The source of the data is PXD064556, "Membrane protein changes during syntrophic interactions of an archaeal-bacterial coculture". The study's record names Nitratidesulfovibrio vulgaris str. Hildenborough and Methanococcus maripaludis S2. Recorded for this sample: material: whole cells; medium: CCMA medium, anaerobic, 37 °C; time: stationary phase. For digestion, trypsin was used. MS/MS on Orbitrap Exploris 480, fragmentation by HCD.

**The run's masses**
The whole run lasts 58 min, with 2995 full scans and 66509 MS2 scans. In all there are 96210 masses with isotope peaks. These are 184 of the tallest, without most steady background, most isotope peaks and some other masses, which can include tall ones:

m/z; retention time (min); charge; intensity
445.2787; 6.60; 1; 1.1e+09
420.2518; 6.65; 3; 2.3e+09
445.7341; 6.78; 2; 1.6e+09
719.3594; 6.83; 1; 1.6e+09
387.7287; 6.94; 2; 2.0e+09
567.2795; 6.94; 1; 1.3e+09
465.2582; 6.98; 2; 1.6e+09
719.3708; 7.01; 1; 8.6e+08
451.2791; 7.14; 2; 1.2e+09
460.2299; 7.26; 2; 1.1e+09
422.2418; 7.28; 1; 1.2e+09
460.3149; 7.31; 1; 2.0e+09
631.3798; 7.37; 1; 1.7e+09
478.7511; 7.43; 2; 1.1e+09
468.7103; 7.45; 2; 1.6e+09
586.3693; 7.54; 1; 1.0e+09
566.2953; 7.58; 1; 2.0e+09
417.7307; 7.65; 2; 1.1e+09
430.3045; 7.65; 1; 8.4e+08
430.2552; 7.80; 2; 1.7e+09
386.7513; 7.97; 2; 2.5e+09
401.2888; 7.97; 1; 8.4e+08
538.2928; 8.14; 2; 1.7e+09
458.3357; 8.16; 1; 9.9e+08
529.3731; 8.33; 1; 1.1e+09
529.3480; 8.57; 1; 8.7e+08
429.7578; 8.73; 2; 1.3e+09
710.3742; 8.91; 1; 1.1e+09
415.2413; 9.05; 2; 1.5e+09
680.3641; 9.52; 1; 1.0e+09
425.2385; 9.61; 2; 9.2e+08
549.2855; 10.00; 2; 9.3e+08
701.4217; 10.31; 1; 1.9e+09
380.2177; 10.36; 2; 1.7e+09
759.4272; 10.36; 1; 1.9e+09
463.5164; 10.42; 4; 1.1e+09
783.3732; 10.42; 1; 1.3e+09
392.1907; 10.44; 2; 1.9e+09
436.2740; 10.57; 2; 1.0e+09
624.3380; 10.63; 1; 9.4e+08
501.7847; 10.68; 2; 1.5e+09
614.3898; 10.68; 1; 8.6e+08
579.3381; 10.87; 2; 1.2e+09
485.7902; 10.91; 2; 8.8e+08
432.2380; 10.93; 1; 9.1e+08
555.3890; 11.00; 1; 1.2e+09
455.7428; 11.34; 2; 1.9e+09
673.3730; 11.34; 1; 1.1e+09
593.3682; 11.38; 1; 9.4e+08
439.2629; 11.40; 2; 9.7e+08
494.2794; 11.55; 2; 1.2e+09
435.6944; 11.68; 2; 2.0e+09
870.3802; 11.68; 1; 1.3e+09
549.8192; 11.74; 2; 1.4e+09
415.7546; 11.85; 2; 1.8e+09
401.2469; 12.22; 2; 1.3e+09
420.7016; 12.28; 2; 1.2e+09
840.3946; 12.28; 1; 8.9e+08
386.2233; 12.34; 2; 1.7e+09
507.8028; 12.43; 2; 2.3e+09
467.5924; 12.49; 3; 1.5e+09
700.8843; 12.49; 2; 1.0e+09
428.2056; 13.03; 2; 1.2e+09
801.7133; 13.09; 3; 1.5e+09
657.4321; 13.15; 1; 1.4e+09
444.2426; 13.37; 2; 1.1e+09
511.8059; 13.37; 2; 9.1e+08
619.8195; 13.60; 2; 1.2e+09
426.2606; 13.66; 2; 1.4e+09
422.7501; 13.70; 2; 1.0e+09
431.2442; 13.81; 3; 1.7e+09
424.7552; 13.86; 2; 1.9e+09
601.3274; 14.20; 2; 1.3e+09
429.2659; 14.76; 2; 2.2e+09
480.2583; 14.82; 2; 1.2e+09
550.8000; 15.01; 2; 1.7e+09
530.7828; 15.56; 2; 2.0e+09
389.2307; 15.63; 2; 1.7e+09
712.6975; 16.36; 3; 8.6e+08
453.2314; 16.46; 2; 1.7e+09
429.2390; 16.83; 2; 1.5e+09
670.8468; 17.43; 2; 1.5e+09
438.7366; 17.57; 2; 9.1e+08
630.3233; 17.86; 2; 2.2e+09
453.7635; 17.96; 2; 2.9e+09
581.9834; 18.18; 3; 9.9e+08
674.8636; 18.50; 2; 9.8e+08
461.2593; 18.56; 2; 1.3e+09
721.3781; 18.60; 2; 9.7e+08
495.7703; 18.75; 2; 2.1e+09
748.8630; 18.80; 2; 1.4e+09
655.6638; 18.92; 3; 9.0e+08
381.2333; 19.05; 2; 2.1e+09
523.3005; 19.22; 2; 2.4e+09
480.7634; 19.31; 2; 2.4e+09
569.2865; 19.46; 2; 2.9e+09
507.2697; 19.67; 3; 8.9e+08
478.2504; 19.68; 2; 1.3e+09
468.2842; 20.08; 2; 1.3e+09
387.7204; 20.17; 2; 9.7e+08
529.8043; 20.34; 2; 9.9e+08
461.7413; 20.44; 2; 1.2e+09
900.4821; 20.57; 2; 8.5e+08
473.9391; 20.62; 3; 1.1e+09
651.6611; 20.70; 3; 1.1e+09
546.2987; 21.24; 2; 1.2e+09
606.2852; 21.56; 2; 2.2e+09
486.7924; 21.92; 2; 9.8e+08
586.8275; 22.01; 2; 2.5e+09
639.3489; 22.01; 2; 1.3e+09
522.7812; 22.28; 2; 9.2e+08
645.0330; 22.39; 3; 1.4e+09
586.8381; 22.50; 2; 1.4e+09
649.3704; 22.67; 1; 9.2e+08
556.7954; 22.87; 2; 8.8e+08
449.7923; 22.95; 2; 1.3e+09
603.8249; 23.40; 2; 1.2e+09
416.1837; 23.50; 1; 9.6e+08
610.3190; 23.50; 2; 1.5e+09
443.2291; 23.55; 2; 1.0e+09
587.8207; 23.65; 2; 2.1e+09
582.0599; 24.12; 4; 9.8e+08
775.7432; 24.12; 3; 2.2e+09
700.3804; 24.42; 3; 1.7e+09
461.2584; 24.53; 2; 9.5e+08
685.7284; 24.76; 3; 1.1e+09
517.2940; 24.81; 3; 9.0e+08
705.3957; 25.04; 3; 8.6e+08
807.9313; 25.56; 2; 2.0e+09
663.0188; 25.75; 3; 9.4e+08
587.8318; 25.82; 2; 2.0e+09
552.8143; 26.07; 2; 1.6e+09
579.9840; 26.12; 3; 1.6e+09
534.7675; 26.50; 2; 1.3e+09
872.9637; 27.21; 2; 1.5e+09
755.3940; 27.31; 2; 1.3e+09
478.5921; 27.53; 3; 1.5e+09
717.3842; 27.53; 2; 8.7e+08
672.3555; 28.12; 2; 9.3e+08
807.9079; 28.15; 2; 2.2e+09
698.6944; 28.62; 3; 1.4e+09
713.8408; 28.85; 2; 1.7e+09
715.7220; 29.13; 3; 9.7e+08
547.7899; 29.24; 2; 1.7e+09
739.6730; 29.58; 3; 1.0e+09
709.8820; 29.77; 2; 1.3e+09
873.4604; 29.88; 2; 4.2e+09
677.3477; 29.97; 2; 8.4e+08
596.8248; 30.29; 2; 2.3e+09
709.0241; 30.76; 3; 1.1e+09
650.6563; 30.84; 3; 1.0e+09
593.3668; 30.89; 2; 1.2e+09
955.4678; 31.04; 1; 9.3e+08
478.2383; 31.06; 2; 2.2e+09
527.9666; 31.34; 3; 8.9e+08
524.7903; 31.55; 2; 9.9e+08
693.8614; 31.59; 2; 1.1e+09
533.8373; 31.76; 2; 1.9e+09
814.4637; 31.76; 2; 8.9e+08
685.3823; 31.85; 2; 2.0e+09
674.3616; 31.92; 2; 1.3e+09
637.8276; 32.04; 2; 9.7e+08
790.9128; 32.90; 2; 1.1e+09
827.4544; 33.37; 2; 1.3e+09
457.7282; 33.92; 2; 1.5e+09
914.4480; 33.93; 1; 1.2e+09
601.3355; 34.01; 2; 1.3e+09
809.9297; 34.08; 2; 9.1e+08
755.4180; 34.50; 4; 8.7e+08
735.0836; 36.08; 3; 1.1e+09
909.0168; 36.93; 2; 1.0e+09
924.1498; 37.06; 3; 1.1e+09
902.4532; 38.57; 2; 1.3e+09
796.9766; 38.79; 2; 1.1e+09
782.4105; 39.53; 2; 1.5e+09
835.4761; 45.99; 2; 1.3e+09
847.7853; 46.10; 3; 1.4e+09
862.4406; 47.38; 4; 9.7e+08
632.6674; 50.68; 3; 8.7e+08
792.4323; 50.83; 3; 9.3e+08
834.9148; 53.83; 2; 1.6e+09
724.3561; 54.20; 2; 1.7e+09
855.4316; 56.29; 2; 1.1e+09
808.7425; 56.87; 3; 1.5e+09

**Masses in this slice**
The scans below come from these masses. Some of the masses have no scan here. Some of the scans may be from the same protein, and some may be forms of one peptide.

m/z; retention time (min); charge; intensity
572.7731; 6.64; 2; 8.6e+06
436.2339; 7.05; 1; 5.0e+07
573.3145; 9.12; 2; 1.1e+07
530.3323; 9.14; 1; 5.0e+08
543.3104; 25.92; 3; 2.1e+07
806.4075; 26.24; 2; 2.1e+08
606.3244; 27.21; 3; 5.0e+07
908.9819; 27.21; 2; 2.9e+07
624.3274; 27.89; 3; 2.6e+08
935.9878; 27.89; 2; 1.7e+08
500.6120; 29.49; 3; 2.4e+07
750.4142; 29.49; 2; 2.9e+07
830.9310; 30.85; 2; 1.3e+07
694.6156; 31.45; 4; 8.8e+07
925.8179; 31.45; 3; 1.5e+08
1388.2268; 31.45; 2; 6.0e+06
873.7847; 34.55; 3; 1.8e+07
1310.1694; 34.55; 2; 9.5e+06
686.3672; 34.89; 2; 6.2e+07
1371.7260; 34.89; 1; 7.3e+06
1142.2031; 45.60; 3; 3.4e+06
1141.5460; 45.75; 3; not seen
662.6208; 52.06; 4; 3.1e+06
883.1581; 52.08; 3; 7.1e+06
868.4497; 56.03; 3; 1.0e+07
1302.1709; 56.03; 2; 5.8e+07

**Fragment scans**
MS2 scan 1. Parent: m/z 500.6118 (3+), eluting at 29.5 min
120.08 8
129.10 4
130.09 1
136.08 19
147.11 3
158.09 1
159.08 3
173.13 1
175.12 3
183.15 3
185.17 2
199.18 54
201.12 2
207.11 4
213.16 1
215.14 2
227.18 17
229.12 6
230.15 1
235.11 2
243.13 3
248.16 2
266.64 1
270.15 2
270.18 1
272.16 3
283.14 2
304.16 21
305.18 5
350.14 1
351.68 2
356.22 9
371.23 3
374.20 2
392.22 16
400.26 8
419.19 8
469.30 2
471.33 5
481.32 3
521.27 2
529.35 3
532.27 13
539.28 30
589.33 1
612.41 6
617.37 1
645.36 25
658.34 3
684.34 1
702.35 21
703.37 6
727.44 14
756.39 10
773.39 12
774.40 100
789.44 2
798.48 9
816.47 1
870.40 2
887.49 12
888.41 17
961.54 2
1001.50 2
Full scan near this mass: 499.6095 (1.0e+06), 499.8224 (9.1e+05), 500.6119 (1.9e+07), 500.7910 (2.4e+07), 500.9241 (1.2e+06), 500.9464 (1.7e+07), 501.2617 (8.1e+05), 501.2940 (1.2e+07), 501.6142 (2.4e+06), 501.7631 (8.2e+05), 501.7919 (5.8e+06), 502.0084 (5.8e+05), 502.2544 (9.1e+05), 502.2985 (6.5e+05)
Fragment matches: 539.28 = y5; 702.35 = y6; 136.08 = Imm-Y; 888.41 = y8; 392.22 = y4; 727.44 = b7; 773.39 = y7; 798.48 = b8; 120.08 = Imm-F; 400.26 = b4; 612.41 = b6; 305.18 = y3; 129.10 = y1-18; 147.11 = y1; 481.32 = b5-18; 371.23 = int. TGLV; 272.16 = int. TGL; 521.27 = y5-18; 248.16 = y2; 1001.50 = y9; 961.54 = b9; 351.68 = y6^2; 870.40 = y8-18; 374.20 = y4-18; 270.15 = y5^2; 230.15 = b2; 270.18 = int. GLV; 684.34 = y6-18; 130.09 = y1-17; 350.14 = int. DAY
Sequence: KTGLVLDAYFSGTK, probability 99%
Looks chimeric with: LIELLDER [z=2] - 175.12 = y1; 227.18 = b2; 304.16 = y2; 356.22 = b3; 419.19 = y3; 469.30 = b4; 532.27 = y4; 645.36 = y5; 774.40 = y6; 887.49 = y7

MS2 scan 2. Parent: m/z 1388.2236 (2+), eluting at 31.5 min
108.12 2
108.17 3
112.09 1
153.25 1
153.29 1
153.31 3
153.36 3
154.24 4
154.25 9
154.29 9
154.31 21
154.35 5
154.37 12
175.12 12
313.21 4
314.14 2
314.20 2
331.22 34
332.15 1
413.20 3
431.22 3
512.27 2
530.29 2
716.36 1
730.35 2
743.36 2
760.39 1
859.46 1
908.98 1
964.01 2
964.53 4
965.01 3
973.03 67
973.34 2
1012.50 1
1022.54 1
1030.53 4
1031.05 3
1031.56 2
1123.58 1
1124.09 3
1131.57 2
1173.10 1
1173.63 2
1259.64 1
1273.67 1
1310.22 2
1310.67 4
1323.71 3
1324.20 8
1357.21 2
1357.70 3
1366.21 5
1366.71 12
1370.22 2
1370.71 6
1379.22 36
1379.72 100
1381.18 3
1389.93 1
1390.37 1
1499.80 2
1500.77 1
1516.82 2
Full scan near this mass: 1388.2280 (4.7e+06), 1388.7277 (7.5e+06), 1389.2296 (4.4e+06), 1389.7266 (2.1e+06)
Fragment matches: 1379.72 = precursor-17^2; 973.03 = y17^2; 1379.22 = precursor-18^2; 331.22 = y2; 175.12 = y1; 1324.20 = y23^2+i; 1030.53 = b9; 964.53 = y17-17^2; 313.21 = y2-18; 413.20 = b4-18; 431.22 = b4; 1323.71 = y23^2; 1499.80 = y12-17; 530.29 = b5; 512.27 = b5-18; 314.20 = y2-17; 1516.82 = y12; 1131.57 = b10; 743.36 = y5-17; 314.14 = b3-18; 1123.58 = y19^2; 332.15 = b3; 1259.64 = b12; 908.98 = y16^2; 716.36 = b6; 760.39 = y5; 112.09 = Imm-R-17; 859.46 = y6; 1012.50 = b9-18
Sequence: ETTVVWDKATGAPVYNAIVWQDRR, probability 99%

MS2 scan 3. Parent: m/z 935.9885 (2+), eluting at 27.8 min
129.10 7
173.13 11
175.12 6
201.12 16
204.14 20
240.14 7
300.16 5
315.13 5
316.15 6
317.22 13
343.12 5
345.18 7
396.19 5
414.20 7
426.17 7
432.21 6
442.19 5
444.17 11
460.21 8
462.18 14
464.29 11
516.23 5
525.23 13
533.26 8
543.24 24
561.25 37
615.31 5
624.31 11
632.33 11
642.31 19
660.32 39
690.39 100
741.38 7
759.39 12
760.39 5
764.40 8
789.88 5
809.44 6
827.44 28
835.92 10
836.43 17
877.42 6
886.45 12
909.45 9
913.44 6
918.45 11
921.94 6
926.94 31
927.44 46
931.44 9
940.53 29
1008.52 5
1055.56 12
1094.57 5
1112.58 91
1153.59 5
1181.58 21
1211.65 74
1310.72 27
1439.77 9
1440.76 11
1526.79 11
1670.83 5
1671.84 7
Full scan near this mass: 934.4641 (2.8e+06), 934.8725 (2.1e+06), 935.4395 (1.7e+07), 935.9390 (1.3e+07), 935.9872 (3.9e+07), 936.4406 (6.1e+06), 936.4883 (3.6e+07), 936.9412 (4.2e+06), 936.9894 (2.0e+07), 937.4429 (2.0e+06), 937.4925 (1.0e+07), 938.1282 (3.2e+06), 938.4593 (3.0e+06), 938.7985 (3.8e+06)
Fragment matches: 690.39 = y6; 1112.58 = y10; 1211.65 = y11; 660.32 = b7; 561.25 = b6; 940.53 = y8; 827.44 = y7; 1310.72 = y12; 543.24 = b6-18; 1181.58 = b12; 204.14 = y2; 642.31 = b7-18; 836.43 = y16^2+i; 201.12 = b2; 317.22 = y3; 886.45 = y17^2; 759.39 = b8; 1055.56 = y9; 632.33 = a7; 1526.79 = y14; 173.13 = a2; 1440.76 = y13+i; 464.29 = y4; 835.92 = y16^2; 1439.77 = y13; 931.44 = b10; 533.26 = a6; 345.18 = b4; 240.14 = b3-18; 1671.84 = y16+i; 741.38 = b8-18; 414.20 = b5-18; 129.10 = y1-18; 809.44 = y7-18; 316.15 = int. SEV; 432.21 = b5; 913.44 = b10-18; 1094.57 = y10-18; 1670.83 = y16; 1153.59 = a12
Sequence: VTGSSEVVGDIHPEFLGK, probability 99%

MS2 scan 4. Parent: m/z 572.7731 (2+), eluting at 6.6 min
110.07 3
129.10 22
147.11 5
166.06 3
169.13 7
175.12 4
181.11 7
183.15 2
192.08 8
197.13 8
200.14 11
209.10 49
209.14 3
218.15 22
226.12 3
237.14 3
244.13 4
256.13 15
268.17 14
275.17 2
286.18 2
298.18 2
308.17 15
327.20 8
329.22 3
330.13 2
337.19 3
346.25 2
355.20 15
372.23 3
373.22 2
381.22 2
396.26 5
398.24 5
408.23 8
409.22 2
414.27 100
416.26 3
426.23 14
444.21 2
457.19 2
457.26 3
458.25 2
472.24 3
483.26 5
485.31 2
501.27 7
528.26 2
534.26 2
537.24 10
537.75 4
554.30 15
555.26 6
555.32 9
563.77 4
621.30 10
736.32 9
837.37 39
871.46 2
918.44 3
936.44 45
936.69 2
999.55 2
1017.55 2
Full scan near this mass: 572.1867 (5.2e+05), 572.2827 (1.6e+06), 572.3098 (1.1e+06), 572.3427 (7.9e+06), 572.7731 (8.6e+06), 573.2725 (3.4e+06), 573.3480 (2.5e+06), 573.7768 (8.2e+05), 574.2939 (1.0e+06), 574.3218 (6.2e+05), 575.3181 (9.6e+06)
Fragment matches: 209.10 = b2; 936.44 = y9; 837.37 = y8; 308.17 = b3; 621.30 = y6; 736.32 = y7; 181.11 = a2; 563.77 = precursor-18^2; 175.12 = y1; 918.44 = y9-18; 110.07 = Imm-H; 409.22 = b4; 534.26 = y5
Sequence: AHVTDSSNASR, probability 99%

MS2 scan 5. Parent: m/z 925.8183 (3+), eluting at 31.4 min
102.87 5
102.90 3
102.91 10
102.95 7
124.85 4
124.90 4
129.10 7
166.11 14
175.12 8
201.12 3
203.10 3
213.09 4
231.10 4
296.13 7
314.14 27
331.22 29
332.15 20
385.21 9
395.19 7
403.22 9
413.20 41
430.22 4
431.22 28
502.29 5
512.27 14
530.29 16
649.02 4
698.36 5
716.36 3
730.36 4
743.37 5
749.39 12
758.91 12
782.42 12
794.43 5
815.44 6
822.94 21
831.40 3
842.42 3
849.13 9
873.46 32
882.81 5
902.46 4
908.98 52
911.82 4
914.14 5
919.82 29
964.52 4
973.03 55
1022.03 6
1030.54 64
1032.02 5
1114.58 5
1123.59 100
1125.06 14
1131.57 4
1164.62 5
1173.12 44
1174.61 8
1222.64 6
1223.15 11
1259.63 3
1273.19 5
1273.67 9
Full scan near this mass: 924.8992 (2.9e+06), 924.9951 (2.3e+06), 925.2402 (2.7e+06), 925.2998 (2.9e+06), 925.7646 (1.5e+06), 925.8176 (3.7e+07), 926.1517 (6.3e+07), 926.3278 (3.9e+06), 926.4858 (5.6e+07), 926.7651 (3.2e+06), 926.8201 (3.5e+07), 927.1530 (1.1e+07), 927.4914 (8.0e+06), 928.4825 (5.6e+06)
Same neutral mass as scan 2, at another charge and at about the same time. Recurring here: that scan's b6, b10, b12, y1, y2, y16^2, y17^2 and y19^2.
Fragment matches: 1123.59 = y19^2; 1030.54 = y18^2; 973.03 = y17^2; 908.98 = y16^2; 1173.12 = y20^2; 413.20 = b4-18; 873.46 = y15^2; 331.22 = y2; 919.82 = precursor-18^3; 431.22 = b4; 314.14 = b3-18; 822.94 = y14^2; 332.15 = b3; 530.29 = b5; 166.11 = y2^2; 512.27 = b5-18; 758.91 = y12^2; 1223.15 = y21^2+i; 403.22 = a4; 175.12 = y1; 815.44 = y21^3; 1022.03 = y18-17^2; 1222.64 = y21^2; 1273.19 = y22^2; 502.29 = a5; 1114.58 = y19-18^2; 794.43 = y13^2; 882.81 = y23^3; 743.37 = y5-17; 698.36 = b6-18; 964.52 = y17-17^2; 902.46 = b17^2; 213.09 = b2-18; 231.10 = b2; 1131.57 = b10; 716.36 = b6; 1259.63 = b12; 203.10 = a2; 842.42 = y6-17; 201.12 = int. TV; 831.40 = b7
Sequence: ETTVVWDKATGAPVYNAIVWQDRR, probability 99%

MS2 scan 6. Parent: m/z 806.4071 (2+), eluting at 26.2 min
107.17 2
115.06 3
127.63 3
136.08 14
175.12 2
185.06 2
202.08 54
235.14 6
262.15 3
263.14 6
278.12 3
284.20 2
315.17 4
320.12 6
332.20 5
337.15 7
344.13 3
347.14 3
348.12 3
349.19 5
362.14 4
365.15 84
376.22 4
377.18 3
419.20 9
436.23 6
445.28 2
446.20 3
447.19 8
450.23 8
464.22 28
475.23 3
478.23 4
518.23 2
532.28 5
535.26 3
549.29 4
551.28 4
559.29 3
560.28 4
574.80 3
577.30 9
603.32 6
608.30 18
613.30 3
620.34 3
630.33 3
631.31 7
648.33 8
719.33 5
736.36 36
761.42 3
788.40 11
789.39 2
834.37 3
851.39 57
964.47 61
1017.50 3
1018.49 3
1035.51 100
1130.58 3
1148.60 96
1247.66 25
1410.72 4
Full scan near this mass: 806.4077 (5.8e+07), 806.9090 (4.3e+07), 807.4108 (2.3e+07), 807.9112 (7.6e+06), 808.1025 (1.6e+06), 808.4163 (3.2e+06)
Fragment matches: 1035.51 = y10; 1148.60 = y11; 365.15 = b3; 964.47 = y9; 851.39 = y8; 202.08 = b2; 736.36 = y7; 464.22 = b4; 1247.66 = y12; 608.30 = y6; 136.08 = Imm-Y; 577.30 = b5; 648.33 = b6; 450.23 = y4; 447.19 = b4-17; 337.15 = a3; 631.31 = b6-17; 235.14 = int. YV-28; 263.14 = int. YV; 349.19 = y3; 719.33 = y7-17; 560.28 = b5-17; 551.28 = y5; 376.22 = int. YVL; 1410.72 = y13; 377.18 = int. NYV; 1017.50 = y10-18; 630.33 = b6-18; 559.29 = b5-18; 262.15 = y2; 1018.49 = y10-17; 1130.58 = y11-18; 834.37 = y8-17; 574.80 = y11^2; 620.34 = a6; 348.12 = b3-17; 446.20 = b4-18; 347.14 = b3-18; 761.42 = b7; 278.12 = int. NY; 284.20 = int. VLA; 175.12 = y1; 185.06 = b2-17
Sequence: SNYVLALDQGTTSSR, probability 99%

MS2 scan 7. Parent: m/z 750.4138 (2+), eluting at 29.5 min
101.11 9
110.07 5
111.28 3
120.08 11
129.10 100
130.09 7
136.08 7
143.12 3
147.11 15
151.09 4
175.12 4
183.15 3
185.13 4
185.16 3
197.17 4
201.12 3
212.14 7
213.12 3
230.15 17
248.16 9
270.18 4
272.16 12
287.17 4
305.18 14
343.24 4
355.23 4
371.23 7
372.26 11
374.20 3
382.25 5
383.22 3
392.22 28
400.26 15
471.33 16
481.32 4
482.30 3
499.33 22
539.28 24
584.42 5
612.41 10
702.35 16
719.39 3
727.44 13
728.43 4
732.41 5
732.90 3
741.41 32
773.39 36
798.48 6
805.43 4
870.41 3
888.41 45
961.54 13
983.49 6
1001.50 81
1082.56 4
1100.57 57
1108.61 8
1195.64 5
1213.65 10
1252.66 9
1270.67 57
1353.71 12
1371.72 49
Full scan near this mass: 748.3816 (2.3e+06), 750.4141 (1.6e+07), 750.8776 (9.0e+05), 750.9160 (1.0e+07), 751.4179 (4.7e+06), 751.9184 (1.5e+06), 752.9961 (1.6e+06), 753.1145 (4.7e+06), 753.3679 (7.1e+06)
Same neutral mass as scan 1, at another charge and at about the same time. Recurring here: scan 1's y2, y3, y4, y5, y6, y7, y8 and y9.
Fragment matches: 129.10 = y1-18; 1001.50 = y9; 1270.67 = y12; 1100.57 = y10; 1371.72 = y13; 888.41 = y8; 773.39 = y7; 741.41 = precursor-18^2; 392.22 = y4; 539.28 = y5; 499.33 = b5; 230.15 = b2; 702.35 = y6; 471.33 = a5; 147.11 = y1; 400.26 = b4; 305.18 = y3; 727.44 = b7; 961.54 = b9; 1353.71 = b13; 272.16 = int. TGL; 120.08 = Imm-F; 372.26 = a4; 612.41 = b6; 1213.65 = y11; 248.16 = y2; 1252.66 = b12; 101.11 = a1; 1108.61 = b10; 136.08 = Imm-Y; 371.23 = int. TGLV; 130.09 = y1-17; 212.14 = b2-18; 798.48 = b8; 983.49 = y9-18; 382.25 = b4-18; 584.42 = a6; 1195.64 = b11; 481.32 = b5-18; 270.18 = int. GLV; 1082.56 = y10-18; 287.17 = b3; 482.30 = b5-17; 213.12 = b2-17; 870.41 = y8-18; 374.20 = y4-18
Sequence: KTGLVLDAYFSGTK, probability 99%

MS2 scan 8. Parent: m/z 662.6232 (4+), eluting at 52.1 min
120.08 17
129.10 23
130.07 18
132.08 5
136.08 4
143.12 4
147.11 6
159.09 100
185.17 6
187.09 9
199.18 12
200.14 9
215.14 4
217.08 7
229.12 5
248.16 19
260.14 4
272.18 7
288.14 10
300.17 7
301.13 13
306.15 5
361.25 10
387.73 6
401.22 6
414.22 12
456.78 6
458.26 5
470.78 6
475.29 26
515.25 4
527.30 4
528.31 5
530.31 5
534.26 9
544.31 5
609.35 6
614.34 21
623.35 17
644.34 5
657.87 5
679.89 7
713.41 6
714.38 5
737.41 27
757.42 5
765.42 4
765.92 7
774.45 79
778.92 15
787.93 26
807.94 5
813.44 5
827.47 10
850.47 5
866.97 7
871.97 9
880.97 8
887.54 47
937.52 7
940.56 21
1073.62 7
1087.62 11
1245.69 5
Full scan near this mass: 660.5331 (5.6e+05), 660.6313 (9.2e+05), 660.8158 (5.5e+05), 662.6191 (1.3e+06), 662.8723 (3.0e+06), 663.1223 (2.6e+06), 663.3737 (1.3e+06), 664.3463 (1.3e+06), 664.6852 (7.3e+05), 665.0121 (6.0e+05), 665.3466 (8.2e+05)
Fragment matches: 159.09 = Imm-W; 774.45 = y6; 887.54 = y7; 737.41 = b14^2; 475.29 = y4; 787.93 = b15^2; 129.10 = y1-18; 940.56 = b9; 614.34 = b12-18^2; 248.16 = y2; 120.08 = Imm-F; 623.35 = b12^2; 778.92 = b15-18^2; 301.13 = int. WN; 414.22 = int. IWN; 1087.62 = b10; 827.47 = b8; 361.25 = y3; 288.14 = int. TW; 200.14 = b2; 871.97 = b16-18^2; 880.97 = b16^2; 679.89 = b13^2; 217.08 = int. DT; 300.17 = int. WL; 1073.62 = y8; 937.52 = b17^2; 272.18 = int. WL-28; 147.11 = y1; 387.73 = y6^2; 401.22 = int. TWL; 470.78 = b9^2; 458.26 = y4-17; 714.38 = b7; 1245.69 = b12; 644.34 = y5-17; 544.31 = b10^2; 229.12 = int. ID; 306.15 = int. FGT; 528.31 = b5; 260.14 = int. TW-28; 527.30 = int. LIWN; 215.14 = int. TI
Sequence: AKAEKGELLFGTIDTWLIWNLTK, probability 99%

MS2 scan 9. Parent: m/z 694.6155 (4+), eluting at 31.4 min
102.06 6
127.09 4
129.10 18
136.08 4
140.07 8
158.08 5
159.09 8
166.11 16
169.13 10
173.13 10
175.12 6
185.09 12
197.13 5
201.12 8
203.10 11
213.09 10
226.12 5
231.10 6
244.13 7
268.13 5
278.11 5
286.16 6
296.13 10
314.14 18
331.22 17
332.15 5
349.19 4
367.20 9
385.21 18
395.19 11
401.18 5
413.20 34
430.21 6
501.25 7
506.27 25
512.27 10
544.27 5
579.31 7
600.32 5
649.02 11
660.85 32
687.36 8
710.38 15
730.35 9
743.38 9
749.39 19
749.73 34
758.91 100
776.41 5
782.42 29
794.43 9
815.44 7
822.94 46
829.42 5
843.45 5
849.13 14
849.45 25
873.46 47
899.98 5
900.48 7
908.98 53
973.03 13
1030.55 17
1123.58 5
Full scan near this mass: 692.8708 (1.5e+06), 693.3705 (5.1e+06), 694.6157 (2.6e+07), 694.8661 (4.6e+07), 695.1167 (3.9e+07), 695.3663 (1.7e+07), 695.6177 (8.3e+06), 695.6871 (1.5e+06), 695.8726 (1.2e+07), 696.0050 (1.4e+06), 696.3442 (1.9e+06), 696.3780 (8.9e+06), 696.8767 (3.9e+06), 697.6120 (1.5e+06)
Same neutral mass as scan 5, at another charge and at about the same time. Shared peaks include scan 5's y13^2, y14^2, y15^2, y16^2, y17^2, y18^2, y19^2 and y21^3.
Fragment matches: 758.91 = y12^2; 908.98 = y16^2; 873.46 = y15^2; 822.94 = y14^2; 413.20 = b4-18; 749.73 = y19^3+i; 660.85 = y10^2; 782.42 = y20^3; 506.27 = y12^3; 849.45 = y22^3+i; 749.39 = y19^3; 314.14 = b3-18; 331.22 = y2; 1030.55 = y18^2; 166.11 = y2^2; 710.38 = y11^2; 849.13 = y22^3; 973.03 = y17^2; 649.02 = y17^3; 203.10 = a2; 173.13 = int. TV-28; 512.27 = b5-18; 213.09 = b2-18; 169.13 = int. PV-28; 794.43 = y13^2; 687.36 = y18^3; 201.12 = int. TV; 159.09 = Imm-W; 579.31 = y9^2; 815.44 = y21^3; 244.13 = int. DK; 900.48 = y16-17^2; 501.25 = int. WDKA; 175.12 = y1; 231.10 = b2; 286.16 = int. VW; 430.21 = int. WDK; 102.06 = a1; 1123.58 = y19^2; 401.18 = int. VWD; 278.11 = int. YN; 197.13 = int. PV; 332.15 = b3; 899.98 = y16-18^2; 226.12 = int. GAP; 136.08 = Imm-Y
Sequence: ETTVVWDKATGAPVYNAIVWQDRR, probability 99%

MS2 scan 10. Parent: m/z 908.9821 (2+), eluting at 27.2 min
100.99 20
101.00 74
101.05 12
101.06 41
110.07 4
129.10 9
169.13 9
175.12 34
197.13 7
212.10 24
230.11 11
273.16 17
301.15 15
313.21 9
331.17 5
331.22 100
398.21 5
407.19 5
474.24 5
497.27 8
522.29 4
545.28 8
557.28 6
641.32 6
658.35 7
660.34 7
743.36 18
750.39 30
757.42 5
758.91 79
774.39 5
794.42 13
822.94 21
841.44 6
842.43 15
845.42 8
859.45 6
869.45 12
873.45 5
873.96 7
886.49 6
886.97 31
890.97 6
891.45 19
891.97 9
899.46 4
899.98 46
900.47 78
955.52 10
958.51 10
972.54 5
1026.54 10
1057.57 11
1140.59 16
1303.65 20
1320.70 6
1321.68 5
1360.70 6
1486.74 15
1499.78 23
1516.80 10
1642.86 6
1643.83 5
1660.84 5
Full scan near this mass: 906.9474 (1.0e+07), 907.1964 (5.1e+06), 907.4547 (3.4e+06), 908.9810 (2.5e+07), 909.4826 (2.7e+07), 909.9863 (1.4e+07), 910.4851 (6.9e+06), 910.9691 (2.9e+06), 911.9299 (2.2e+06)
Compared with scan 2, this peptide measures about 958.48 Da lighter. The peaks in common include scan 2's y1, y2, y6 and y12. Shifted by that mass: scan 2's b12 to 301.15 (b4 here).
Fragment matches: 331.22 = y2; 758.91 = y12^2; 900.47 = precursor-17^2; 899.98 = precursor-18^2; 175.12 = y1; 750.39 = y12-17^2; 212.10 = b3-18; 1499.78 = y12-17; 822.94 = y14^2; 1303.65 = y10-17; 743.36 = y5-17; 273.16 = a4; 1140.59 = y9-17; 842.43 = y6-17; 1486.74 = b14; 301.15 = b4; 794.42 = y13^2; 1057.57 = b11; 230.11 = b3; 958.51 = b10; 955.52 = y7-17; 1516.80 = y12; 1026.54 = y8-17; 169.13 = int. PV-28; 313.21 = y2-18; 497.27 = b6; 845.42 = b9; 545.28 = int. PVYNA; 660.34 = b7; 197.13 = int. PV; 859.45 = y6; 1642.86 = b15; 557.28 = y4-17; 1320.70 = y10; 841.44 = y6-18; 474.24 = int. PVYN; 873.45 = y15^2; 972.54 = y7; 774.39 = b8; 398.21 = b5; 522.29 = y8^2
Sequence: ATGAPVYNAIVWQDRR, probability 99%

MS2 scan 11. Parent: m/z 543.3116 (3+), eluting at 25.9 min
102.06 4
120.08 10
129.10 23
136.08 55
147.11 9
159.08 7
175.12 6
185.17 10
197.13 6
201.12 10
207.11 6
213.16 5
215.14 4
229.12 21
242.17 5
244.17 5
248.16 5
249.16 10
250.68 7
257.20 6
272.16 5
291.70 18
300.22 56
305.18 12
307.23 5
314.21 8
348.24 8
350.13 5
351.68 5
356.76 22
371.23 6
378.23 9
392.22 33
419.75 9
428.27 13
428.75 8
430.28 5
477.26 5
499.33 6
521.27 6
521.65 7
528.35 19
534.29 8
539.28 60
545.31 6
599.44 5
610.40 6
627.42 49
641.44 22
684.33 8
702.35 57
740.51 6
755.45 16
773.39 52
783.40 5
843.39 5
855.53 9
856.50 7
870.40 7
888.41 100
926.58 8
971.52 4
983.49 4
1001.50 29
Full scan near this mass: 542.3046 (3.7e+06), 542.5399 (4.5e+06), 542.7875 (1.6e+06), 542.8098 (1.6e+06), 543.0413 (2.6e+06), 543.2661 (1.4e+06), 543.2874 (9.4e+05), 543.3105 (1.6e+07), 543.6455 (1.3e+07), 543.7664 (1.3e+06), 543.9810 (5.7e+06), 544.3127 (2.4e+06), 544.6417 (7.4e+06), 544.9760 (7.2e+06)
Against scan 1, this peptide measures about 128.10 Da heavier. The peaks in common include scan 1's y3, y4, y5, y6, y6^2, y7, y8 and y9. Moved by the same mass: that scan's b4 to 528.35 (b5 here), b6 to 740.51 (b7 here), b7 to 855.53 (b8 here), b8 to 926.58 (b9 here).
Fragment matches: 888.41 = y8; 539.28 = y5; 702.35 = y6; 136.08 = Imm-Y; 773.39 = y7; 627.42 = b6; 392.22 = y4; 1001.50 = y9; 129.10 = b2^2; 229.12 = int. LD; 528.35 = b5; 428.27 = b8^2; 305.18 = y3; 120.08 = Imm-F; 185.17 = int. LV-28; 201.12 = int. LD-28; 147.11 = y1; 855.53 = b8; 684.33 = y6-18; 926.58 = b9; 314.21 = b6^2; 159.08 = int. TG; 870.40 = y8-18; 610.40 = b6-17; 257.20 = b2; 521.27 = y5-18; 371.23 = int. TGLV; 740.51 = b7; 350.13 = int. DAY; 272.16 = int. TGL; 213.16 = int. LV; 248.16 = y2; 351.68 = y6^2; 983.49 = y9-18
Sequence: KKTGLVLDAYFSGTK, probability 99%

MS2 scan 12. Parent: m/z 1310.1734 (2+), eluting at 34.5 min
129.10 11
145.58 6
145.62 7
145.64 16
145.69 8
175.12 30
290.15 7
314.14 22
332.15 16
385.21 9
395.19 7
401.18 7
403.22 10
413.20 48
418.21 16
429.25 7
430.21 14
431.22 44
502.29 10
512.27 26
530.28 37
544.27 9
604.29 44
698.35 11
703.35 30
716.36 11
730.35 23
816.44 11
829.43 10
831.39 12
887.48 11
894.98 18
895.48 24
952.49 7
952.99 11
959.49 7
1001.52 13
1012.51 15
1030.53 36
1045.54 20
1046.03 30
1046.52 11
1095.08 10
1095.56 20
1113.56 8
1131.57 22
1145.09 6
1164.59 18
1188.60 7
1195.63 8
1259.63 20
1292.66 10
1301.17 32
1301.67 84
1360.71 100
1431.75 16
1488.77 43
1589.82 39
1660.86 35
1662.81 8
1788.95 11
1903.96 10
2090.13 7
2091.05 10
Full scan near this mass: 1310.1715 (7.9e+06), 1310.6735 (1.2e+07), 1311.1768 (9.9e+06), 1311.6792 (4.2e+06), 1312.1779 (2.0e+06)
Relative to scan 2, this peptide measures about 156.10 Da lighter. Shared peaks include that scan's b3, b4, b5, b6, b9, b10, b12 and y1. Shifted by that mass, divided by the ion's charge: that scan's y5 to 604.29 (y4 here), y6 to 703.35 (y5 here), y12 to 1360.71 (y11 here), y17^2 to 894.98 (y16^2 here), y19^2 to 1045.54 (y18^2 here).
Fragment matches: 1360.71 = y11; 1301.67 = precursor-17^2; 413.20 = b4-18; 604.29 = y4; 431.22 = b4; 1488.77 = y13; 1589.82 = y14; 530.28 = b5; 1030.53 = b9; 1660.86 = y15; 1301.17 = precursor-18^2; 703.35 = y5; 175.12 = y1; 512.27 = b5-18; 895.48 = y16^2+i; 1131.57 = b10; 314.14 = b3-18; 1045.54 = y18^2; 1259.63 = b12; 894.98 = y16^2; 1164.59 = y9; 418.21 = y3; 332.15 = b3; 1431.75 = y12; 1012.51 = b9-18; 430.21 = int. WDK; 1001.52 = y8; 831.39 = b7; 816.44 = y6; 1788.95 = y16; 887.48 = y7; 716.36 = b6; 698.35 = b6-18; 952.99 = y17^2+i; 1903.96 = y17; 502.29 = a5; 403.22 = a4; 1095.08 = y19^2; 1113.56 = b10-18; 952.49 = y17^2; 401.18 = y3-17; 1188.60 = b11; 290.15 = y2; 959.49 = b8
Sequence: ETTVVWDKATGAPVYNAIVWQDR, probability 99%

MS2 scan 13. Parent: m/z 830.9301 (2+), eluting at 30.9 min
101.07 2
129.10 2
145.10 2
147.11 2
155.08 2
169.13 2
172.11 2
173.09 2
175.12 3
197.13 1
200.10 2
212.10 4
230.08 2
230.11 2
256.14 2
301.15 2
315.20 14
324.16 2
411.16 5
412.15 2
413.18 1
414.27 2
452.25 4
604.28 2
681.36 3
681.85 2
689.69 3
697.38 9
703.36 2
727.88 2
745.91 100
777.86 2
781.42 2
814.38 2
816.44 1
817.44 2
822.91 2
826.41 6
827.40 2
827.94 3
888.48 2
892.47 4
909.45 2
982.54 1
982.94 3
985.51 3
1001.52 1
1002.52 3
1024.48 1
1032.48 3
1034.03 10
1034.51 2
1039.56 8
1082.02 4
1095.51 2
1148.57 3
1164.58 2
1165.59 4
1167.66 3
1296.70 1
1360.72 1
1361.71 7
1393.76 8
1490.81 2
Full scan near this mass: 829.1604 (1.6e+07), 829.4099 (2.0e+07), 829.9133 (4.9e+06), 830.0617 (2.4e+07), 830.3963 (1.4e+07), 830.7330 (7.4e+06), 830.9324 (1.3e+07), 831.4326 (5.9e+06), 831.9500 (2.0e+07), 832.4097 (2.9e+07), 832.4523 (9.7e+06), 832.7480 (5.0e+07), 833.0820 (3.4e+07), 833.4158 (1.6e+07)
Against scan 10, this peptide measures about 156.10 Da lighter. Recurring here: that scan's b3, b4 and y1. Moved by the same mass: that scan's y6 to 703.36 (y5 here), y7 to 816.44 (y6 here), y10 to 1164.58 (y9 here), y12 to 1360.72 (y11 here).
Fragment matches: 1039.56 = b11-18; 212.10 = b3-18; 175.12 = y1; 173.09 = b2; 155.08 = b2-18; 1164.58 = y9; 230.11 = b3; 703.36 = y5; 145.10 = a2; 604.28 = y4; 827.40 = b9-18; 301.15 = b4; 101.07 = Imm-Q; 1360.72 = y11; 816.44 = y6; 1001.52 = y8
Sequence: ATGAPVYNAIVWQDR, probability 90%

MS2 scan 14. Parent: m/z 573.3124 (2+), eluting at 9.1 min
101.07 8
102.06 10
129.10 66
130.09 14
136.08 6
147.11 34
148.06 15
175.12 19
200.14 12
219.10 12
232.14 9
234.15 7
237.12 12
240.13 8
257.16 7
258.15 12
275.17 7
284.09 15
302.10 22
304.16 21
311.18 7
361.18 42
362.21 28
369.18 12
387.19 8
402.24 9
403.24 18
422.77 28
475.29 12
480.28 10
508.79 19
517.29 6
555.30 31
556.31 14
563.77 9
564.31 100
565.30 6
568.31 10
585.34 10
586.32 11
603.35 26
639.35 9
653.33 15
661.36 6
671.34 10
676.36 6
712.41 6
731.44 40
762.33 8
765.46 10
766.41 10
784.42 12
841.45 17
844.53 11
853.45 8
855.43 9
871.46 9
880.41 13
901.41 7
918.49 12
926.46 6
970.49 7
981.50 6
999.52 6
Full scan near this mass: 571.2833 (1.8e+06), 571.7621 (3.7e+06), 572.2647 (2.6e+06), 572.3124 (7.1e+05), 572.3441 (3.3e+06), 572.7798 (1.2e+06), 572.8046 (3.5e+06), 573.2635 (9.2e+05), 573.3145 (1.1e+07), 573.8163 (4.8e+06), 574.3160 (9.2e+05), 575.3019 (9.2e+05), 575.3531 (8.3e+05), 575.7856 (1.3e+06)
Fragment matches: 564.31 = precursor-18^2; 129.10 = y1-18; 731.44 = y6; 147.11 = y1; 362.21 = y3; 422.77 = y7^2; 603.35 = y5; 302.10 = b3; 508.79 = y9^2; 653.33 = b6-18; 284.09 = b3-18; 130.09 = y1-17; 475.29 = y4; 784.42 = b7; 258.15 = y2-17; 586.32 = y5-17; 844.53 = y7; 766.41 = b7-18; 480.28 = y8^2; 671.34 = b6; 585.34 = y5-18; 102.06 = a1; 871.46 = b8; 101.07 = Imm-Q; 853.45 = b8-18; 257.16 = y2-18; 275.17 = y2; 999.52 = b9; 981.50 = b9-18
Sequence: EGDIKQISQK, probability 99%

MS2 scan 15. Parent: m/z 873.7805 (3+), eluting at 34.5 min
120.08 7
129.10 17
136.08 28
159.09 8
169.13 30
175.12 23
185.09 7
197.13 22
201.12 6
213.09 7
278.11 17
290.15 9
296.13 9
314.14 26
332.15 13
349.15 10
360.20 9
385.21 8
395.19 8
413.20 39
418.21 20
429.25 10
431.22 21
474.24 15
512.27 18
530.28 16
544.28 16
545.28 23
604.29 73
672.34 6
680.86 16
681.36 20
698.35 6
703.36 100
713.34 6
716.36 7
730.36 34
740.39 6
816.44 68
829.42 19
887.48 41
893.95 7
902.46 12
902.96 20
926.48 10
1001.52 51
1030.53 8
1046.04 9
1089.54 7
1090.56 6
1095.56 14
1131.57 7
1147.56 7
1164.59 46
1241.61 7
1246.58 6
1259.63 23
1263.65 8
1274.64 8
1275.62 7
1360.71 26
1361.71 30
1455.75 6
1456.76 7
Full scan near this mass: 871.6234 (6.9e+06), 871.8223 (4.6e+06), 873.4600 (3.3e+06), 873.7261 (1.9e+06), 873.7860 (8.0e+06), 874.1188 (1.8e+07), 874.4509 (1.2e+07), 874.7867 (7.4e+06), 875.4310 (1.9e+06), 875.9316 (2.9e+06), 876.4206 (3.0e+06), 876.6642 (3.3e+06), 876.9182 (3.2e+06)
The same neutral mass as scan 12, at another charge and at about the same time. The peaks in common include scan 12's y3, y4, y5, y6, y7, y8, y9 and y11.
Fragment matches: 703.36 = y5; 604.29 = y4; 816.44 = y6; 1001.52 = y8; 1164.59 = y9; 887.48 = y7; 413.20 = b4-18; 1361.71 = y11+i; 169.13 = int. PV-28; 136.08 = Imm-Y; 314.14 = b3-18; 1360.71 = y11; 175.12 = y1; 1259.63 = b12; 545.28 = int. PVYNA; 197.13 = int. PV; 431.22 = b4; 902.96 = b17^2+i; 418.21 = y3; 681.36 = y11^2+i; 512.27 = b5-18; 278.11 = int. YN; 680.86 = y11^2; 530.28 = b5; 474.24 = int. PVYN; 332.15 = b3; 902.46 = b17^2; 349.15 = int. YNA; 290.15 = y2; 360.20 = int. PVY; 1263.65 = y10; 1030.53 = b9; 159.09 = Imm-W; 1241.61 = b12-18; 716.36 = b6; 213.09 = b2-18; 893.95 = b17-17^2; 1456.76 = b14+i; 1147.56 = y9-17; 1131.57 = b10; 1455.75 = b14; 698.35 = b6-18; 672.34 = y11-17^2; 201.12 = int. TV
Sequence: ETTVVWDKATGAPVYNAIVWQDR, probability 99%

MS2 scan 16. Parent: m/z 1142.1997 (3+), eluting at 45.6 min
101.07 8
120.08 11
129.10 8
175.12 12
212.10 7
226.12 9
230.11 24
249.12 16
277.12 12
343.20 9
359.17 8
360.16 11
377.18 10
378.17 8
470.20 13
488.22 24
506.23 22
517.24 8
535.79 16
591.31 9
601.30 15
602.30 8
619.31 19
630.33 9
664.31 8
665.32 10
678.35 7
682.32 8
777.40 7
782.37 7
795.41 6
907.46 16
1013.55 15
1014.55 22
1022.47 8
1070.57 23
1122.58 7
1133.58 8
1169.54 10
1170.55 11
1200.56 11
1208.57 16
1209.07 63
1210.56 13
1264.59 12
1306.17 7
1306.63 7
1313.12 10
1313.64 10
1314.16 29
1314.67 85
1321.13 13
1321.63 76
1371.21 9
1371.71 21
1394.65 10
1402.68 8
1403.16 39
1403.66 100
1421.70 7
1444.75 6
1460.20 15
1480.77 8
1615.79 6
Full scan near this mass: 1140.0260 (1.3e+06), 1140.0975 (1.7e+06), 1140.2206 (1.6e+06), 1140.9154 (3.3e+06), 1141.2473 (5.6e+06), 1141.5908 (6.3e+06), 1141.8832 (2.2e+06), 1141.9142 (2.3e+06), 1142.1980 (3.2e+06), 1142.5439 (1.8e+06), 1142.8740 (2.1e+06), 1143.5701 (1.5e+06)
Fragment matches: 1403.66 = y23^2+i; 1321.63 = y22^2; 1209.07 = y20^2; 1403.16 = y23^2; 488.22 = b4-18; 230.11 = int. TQ; 506.23 = b4; 619.31 = b5; 249.12 = a2; 907.46 = y7; 601.30 = b5-18; 1264.59 = y21-17^2; 277.12 = b2; 175.12 = y1; 360.16 = b3-18; 1200.56 = y20-17^2; 1170.55 = y9+i; 120.08 = Imm-F; 377.18 = int. FTQ; 1394.65 = y11-17; 1169.54 = y9; 1313.12 = y22-17^2; 343.20 = int. TQI; 591.31 = y4; 226.12 = int. PQ; 101.07 = Imm-Q; 602.30 = b5-17; 1022.47 = y8; 359.17 = int. FTQ-18; 378.17 = b3; 782.37 = b6; 212.10 = int. TQ-18; 678.35 = y5
Sequence: EFTQIYPQPGWVEHN[Deamidated]ANEIFDTQSWVMR as its M+1 isotope, probability 40%; alternatively EFTQIYPQPGWVEHNAN[Deamidated]EIFDTQSWVMR as its M+1 isotope, probability 40%; alternatively EFTQIYPQ[Deamidated]PGWVEHNANEIFDTQSWVMR as its M+1 isotope, probability 5%

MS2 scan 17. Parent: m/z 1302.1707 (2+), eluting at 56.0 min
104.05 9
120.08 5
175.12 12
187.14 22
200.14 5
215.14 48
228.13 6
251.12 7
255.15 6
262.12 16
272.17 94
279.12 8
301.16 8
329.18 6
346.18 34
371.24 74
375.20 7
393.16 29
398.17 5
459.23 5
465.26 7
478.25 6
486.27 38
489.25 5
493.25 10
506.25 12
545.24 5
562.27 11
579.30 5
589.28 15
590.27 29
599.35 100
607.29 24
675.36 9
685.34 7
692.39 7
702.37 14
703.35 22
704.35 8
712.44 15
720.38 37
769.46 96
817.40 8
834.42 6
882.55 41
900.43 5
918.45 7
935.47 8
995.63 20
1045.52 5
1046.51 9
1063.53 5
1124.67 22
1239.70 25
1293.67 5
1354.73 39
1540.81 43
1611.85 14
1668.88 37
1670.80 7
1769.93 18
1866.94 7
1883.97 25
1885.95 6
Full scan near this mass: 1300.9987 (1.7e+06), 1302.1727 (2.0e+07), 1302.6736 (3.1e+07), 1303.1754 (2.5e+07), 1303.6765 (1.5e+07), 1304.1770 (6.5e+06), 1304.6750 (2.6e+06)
Fragment matches: 599.35 = y5; 769.46 = y7; 272.17 = y2; 371.24 = y3; 215.14 = b2; 1540.81 = y13; 882.55 = y8; 1354.73 = y12; 486.27 = y4; 720.38 = b6; 1668.88 = y15; 346.18 = b3; 590.27 = b5-17; 393.16 = int. MFN; 1239.70 = y11; 1883.97 = y17; 607.29 = b5; 187.14 = a2; 703.35 = b6-17; 1124.67 = y10; 995.63 = y9; 1769.93 = y16; 262.12 = int. FN; 712.44 = y6; 702.37 = b6-18; 1611.85 = y14; 506.25 = int. LMFN; 175.12 = y1; 493.25 = b4; 1046.51 = b10-17; 104.05 = Imm-M; 935.47 = b8; 279.12 = int. MF; 817.40 = b7-17; 375.20 = int. FNI; 692.39 = a6; 918.45 = b8-17; 251.12 = int. MF-28; 1866.94 = y17-17; 465.26 = a4; 834.42 = b7; 228.13 = int. NI; 255.15 = y2-17; 329.18 = int. INT; 1063.53 = b10; 120.08 = Imm-F; 200.14 = int. NI-28; 579.30 = a5; 1045.52 = b10-18; 489.25 = int. FNIN
Sequence: TLMFNINTGAWDDELLGILDVPR, probability 99%

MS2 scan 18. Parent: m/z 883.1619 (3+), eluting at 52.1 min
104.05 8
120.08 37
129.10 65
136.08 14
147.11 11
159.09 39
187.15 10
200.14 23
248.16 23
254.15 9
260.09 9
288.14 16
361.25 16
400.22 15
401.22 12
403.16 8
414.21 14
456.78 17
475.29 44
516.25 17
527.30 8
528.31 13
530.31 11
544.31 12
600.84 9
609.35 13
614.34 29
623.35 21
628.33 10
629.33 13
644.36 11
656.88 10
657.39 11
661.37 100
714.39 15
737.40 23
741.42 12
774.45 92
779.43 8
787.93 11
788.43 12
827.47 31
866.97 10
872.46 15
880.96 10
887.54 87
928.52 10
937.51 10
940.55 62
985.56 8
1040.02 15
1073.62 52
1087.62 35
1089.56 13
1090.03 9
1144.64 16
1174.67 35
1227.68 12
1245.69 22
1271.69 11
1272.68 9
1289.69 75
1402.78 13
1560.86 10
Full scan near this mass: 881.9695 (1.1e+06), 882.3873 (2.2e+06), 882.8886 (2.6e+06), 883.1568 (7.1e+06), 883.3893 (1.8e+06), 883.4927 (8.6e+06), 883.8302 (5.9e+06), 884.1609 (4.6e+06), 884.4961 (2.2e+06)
The same neutral mass as scan 8, in a different charge state and at about the same time. Shared peaks include that scan's b17^2, y1, y2, y3, y4, y6, y7 and y8.
Fragment matches: 661.37 = y5; 774.45 = y6; 887.54 = y7; 1289.69 = y10; 129.10 = y1-18; 940.55 = b9; 1073.62 = y8; 475.29 = y4; 159.09 = Imm-W; 120.08 = Imm-F; 1174.67 = y9; 1087.62 = b10; 827.47 = b8; 614.34 = b12-18^2; 737.40 = b14^2; 248.16 = y2; 200.14 = b2; 1245.69 = b12; 623.35 = b12^2; 516.25 = int. IDTW; 1144.64 = b11; 288.14 = int. TW; 361.25 = y3; 714.39 = b7; 400.22 = b4; 872.46 = b16-17^2; 414.21 = int. IWN; 1402.78 = y11; 528.31 = b5; 1227.68 = b12-18; 401.22 = int. TWL; 544.31 = b10^2; 788.43 = b15^2+i; 787.93 = b15^2; 147.11 = y1; 1271.69 = y10-18; 880.96 = b16^2; 1560.86 = y13; 937.51 = b17^2; 1272.68 = y10-17; 254.15 = b3-17; 403.16 = int. DTW; 527.30 = int. LIWN
Sequence: AKAEKGELLFGTIDTWLIWNLTK, probability 99%

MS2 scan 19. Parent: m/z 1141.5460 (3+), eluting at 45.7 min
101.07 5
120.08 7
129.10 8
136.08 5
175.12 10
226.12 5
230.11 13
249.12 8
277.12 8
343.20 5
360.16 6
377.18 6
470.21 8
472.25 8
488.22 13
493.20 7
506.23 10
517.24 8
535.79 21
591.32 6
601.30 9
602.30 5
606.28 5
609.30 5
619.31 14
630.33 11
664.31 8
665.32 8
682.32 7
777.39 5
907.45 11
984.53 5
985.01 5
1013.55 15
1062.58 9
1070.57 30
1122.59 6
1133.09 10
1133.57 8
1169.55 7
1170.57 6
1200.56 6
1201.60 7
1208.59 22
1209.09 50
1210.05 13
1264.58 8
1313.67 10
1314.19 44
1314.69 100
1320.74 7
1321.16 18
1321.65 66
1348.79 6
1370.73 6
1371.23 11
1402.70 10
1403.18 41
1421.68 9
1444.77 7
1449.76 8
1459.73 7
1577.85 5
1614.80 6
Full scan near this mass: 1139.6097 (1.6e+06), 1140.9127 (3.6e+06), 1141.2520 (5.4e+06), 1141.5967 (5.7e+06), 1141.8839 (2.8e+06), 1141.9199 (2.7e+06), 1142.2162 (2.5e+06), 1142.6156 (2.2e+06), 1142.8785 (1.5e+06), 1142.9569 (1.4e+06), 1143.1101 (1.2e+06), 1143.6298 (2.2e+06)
Fragment matches: 619.31 = b5; 488.22 = b4-18; 907.45 = y7; 506.23 = b4; 175.12 = y1; 601.30 = b5-18; 277.12 = b2; 249.12 = a2; 120.08 = Imm-F; 1169.55 = y9; 360.16 = b3-18; 591.32 = a5; 101.07 = Imm-Q; 136.08 = Imm-Y
Sequence: EFTQIYPQPGWVEHNANEIFDTQSWVMR, probability 60%
Looks chimeric with: IANRPLTGVEALITGQGALQGYMPPFVGTPAER [z=3] - 472.25 = y4; 630.33 = y6; 1070.57 = y10; 1348.79 = b13

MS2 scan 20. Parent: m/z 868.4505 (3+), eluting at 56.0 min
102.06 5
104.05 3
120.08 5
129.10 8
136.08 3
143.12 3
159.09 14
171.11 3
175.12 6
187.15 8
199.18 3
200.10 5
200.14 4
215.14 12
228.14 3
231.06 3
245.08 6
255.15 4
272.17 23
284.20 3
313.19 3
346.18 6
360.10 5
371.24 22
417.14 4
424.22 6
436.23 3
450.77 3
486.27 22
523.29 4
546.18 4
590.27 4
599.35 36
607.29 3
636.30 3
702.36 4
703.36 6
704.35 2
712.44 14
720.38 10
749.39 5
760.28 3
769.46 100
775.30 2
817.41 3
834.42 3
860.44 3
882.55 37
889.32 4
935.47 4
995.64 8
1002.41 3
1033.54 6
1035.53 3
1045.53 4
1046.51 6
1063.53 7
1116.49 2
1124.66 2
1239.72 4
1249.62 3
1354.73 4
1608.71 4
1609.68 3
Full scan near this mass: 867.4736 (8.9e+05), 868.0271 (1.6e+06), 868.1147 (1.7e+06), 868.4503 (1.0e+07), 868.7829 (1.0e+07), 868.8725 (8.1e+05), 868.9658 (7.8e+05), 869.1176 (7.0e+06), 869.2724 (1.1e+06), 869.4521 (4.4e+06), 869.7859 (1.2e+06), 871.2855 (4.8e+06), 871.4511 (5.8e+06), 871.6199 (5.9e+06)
The same neutral mass as scan 17, in a different charge state and at about the same time. Recurring here: scan 17's y3, y4, y5, y6, y7, y8, y9 and y12.
Fragment matches: 769.46 = y7; 882.55 = y8; 599.35 = y5; 272.17 = y2; 371.24 = y3; 486.27 = y4; 712.44 = y6; 159.09 = Imm-W; 215.14 = b2; 720.38 = b6; 995.64 = y9; 187.15 = a2; 1063.53 = b10; 175.12 = y1; 1046.51 = b10-17; 703.36 = b6-17; 346.18 = b3; 245.08 = int. DE; 120.08 = Imm-F; 102.06 = Imm-E; 360.10 = int. DDE; 255.15 = y2-17; 417.14 = int. WDD; 935.47 = b8; 1608.71 = b14; 1045.53 = b10-18; 1354.73 = y12; 702.36 = b6-18; 546.18 = int. WDDE; 200.14 = int. NI-28; 590.27 = b5-17; 104.05 = Imm-M; 284.20 = int. LLG; 607.29 = b5; 1249.62 = b11; 231.06 = int. DD; 834.42 = b7; 171.11 = int. LG; 1035.53 = a10; 143.12 = int. LG-28; 228.14 = int. NI
Sequence: TLMFNINTGAWDDELLGILDVPR, probability 99%

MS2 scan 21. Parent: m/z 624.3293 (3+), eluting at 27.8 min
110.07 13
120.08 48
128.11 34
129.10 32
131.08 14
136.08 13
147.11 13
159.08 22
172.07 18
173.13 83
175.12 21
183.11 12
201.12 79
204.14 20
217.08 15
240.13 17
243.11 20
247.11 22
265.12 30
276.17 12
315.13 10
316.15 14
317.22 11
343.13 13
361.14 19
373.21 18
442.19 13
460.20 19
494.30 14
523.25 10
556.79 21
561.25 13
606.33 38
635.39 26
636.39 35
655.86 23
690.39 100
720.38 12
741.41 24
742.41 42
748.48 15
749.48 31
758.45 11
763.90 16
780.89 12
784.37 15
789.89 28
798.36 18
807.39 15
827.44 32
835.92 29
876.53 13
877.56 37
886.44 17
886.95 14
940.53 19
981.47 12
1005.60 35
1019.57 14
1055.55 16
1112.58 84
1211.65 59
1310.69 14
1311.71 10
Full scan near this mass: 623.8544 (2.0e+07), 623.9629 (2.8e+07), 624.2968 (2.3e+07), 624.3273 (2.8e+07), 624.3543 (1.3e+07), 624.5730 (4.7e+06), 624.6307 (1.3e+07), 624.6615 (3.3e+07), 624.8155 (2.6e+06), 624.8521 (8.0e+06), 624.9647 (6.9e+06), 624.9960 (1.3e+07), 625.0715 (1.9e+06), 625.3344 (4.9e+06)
Same neutral mass as scan 3, in a different charge state and at about the same time. Recurring here: that scan's y3, y6, y7, y8, y9, y10, y11 and y16^2.
Fragment matches: 690.39 = y6; 1112.58 = y10; 173.13 = a2; 201.12 = b2; 1211.65 = y11; 120.08 = Imm-F; 606.33 = y11^2; 827.44 = y7; 129.10 = y1-18; 835.92 = y16^2; 655.86 = y12^2; 159.08 = int. TG; 556.79 = y10^2; 204.14 = y2; 361.14 = int. GSSE; 940.53 = y8; 240.13 = b3-18; 763.90 = y14^2; 1055.55 = y9; 217.08 = int. SE; 131.08 = int. TG-28; 316.15 = int. SEV; 147.11 = y1; 110.07 = Imm-H; 561.25 = b6; 720.38 = y13^2; 183.11 = b2-18; 317.22 = y3
Sequence: VTGSSEVVGDIHPEFLGK, probability 99%

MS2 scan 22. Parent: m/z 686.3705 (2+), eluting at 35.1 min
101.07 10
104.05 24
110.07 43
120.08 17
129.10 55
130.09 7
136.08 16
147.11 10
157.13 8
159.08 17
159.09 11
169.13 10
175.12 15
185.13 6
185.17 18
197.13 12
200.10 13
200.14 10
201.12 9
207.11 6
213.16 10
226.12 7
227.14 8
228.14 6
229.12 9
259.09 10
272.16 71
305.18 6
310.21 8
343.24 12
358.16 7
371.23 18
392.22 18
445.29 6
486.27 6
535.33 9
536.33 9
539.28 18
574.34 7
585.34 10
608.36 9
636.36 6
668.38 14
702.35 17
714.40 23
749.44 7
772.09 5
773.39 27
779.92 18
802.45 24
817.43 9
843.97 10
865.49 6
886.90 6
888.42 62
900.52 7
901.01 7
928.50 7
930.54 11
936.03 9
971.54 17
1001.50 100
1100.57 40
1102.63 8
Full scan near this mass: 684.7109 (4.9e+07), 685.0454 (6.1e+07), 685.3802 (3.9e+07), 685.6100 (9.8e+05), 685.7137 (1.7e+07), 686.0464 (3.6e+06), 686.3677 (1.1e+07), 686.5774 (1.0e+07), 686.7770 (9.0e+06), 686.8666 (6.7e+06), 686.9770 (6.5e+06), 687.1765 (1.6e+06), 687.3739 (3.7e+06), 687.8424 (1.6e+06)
Against scan 7, this peptide measures about 128.09 Da lighter. Recurring here: scan 7's y3, y4, y5, y6, y7, y8, y9 and y10. Shifted by that mass: scan 7's b5 to 371.23 (b4 here).
Fragment matches: 1001.50 = y9; 272.16 = b3; 888.42 = y8; 129.10 = y1-18; 1100.57 = y10; 773.39 = y7; 539.28 = y5; 392.22 = y4; 185.17 = int. LV-28; 371.23 = b4; 159.08 = b2; 120.08 = Imm-F; 702.35 = y6; 136.08 = Imm-Y; 343.24 = a4; 147.11 = y1; 213.16 = int. LV; 201.12 = int. LD-28; 229.12 = int. LD; 130.09 = y1-17; 305.18 = y3
Sequence: TGLVLDAYFSGTK, probability 90%

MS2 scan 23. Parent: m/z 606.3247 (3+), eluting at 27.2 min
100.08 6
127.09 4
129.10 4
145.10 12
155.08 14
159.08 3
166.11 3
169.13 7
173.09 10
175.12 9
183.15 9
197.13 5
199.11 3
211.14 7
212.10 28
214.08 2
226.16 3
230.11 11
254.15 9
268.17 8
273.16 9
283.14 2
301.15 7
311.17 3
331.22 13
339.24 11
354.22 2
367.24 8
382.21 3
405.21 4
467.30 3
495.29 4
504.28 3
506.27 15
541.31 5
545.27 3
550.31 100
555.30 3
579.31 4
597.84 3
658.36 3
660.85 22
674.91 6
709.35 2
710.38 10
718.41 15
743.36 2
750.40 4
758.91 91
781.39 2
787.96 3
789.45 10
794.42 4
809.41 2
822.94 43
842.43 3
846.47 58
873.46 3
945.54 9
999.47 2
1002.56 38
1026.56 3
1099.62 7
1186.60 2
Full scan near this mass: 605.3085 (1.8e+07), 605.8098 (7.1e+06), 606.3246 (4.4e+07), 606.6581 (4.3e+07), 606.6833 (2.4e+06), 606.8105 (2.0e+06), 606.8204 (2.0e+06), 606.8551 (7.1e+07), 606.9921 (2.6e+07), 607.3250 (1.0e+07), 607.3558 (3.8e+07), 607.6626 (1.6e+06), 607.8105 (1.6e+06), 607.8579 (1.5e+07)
Same neutral mass as scan 10, in a different charge state and at about the same time. Shared peaks include scan 10's b3, b4, y1, y2, y12^2, y13^2, y14^2 and y15^2.
Fragment matches: 758.91 = y12^2; 822.94 = y14^2; 212.10 = b3-18; 660.85 = y10^2; 155.08 = b2-18; 331.22 = y2; 145.10 = a2; 230.11 = b3; 710.38 = y11^2; 173.09 = b2; 273.16 = a4; 175.12 = y1; 301.15 = b4; 169.13 = int. PV-28; 197.13 = int. PV; 750.40 = y12-17^2; 794.42 = y13^2; 579.31 = y9^2; 873.46 = y15^2; 842.43 = y6-17; 545.27 = int. PVYNA; 166.11 = y2^2; 159.08 = int. TG; 1026.56 = y8-17; 658.36 = int. PVYNAI; 743.36 = y5-17; 283.14 = b4-18
Sequence: ATGAPVYNAIVWQDRR, probability 99%
Looks chimeric with: LPGVGALTVTER [z=2] - 211.14 = b2; 268.17 = b3; 367.24 = b4; 405.21 = y3; 495.29 = b6; 504.28 = y4; 718.41 = y6; 789.45 = y7; 846.47 = y8; 945.54 = y9; 1002.56 = y10; 1099.62 = y11

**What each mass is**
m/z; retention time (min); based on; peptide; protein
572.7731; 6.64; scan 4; AHVTDSSNASR; glpK
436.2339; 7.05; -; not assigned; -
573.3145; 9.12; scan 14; EGDIKQISQK; glpK
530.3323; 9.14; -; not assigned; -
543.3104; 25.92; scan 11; KKTGLVLDAYFSGTK; glpK
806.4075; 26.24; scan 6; SNYVLALDQGTTSSR; glpK
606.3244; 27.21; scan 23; ATGAPVYNAIVWQDRR; glpK
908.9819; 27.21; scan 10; ATGAPVYNAIVWQDRR; glpK
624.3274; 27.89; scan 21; VTGSSEVVGDIHPEFLGK; glpK
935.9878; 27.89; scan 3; VTGSSEVVGDIHPEFLGK; glpK
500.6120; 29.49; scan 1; KTGLVLDAYFSGTK; glpK
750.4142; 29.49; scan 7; KTGLVLDAYFSGTK; glpK
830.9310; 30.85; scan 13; ATGAPVYNAIVWQDR; glpK
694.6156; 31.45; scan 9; ETTVVWDKATGAPVYNAIVWQDRR; glpK
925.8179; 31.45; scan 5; ETTVVWDKATGAPVYNAIVWQDRR; glpK
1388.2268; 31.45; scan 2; ETTVVWDKATGAPVYNAIVWQDRR; glpK
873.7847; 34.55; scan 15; ETTVVWDKATGAPVYNAIVWQDR; glpK
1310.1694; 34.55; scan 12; ETTVVWDKATGAPVYNAIVWQDR; glpK
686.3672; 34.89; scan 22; TGLVLDAYFSGTK; glpK
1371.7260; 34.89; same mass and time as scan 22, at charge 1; TGLVLDAYFSGTK; glpK
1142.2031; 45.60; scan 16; EFTQIYPQPGWVEHN[Deamidated]ANEIFDTQSWVMR as its M+1 isotope (uncertain); glpK
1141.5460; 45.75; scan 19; EFTQIYPQPGWVEHNANEIFDTQSWVMR (uncertain); glpK, if the peptide is right
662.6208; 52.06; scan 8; AKAEKGELLFGTIDTWLIWNLTK; glpK
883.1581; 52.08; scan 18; AKAEKGELLFGTIDTWLIWNLTK; glpK
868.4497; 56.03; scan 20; TLMFNINTGAWDDELLGILDVPR; glpK
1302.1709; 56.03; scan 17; TLMFNINTGAWDDELLGILDVPR; glpK

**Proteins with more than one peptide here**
- Scans 1, 2, 3, 4, 5, 6, 7, 8, 9, 10, 11, 12, 13, 14, 15, 16, 17, 18, 20, 21, 22 and 23: 14 peptides of Glycerol kinase (glpK, Q726H4, Nitratidesulfovibrio vulgaris). These scans cover residues 2-16, 23-60, 83-106, 125-139, 152-174, 177-210 and 216-233 of its 497 residues. Scan 19 may belong here too.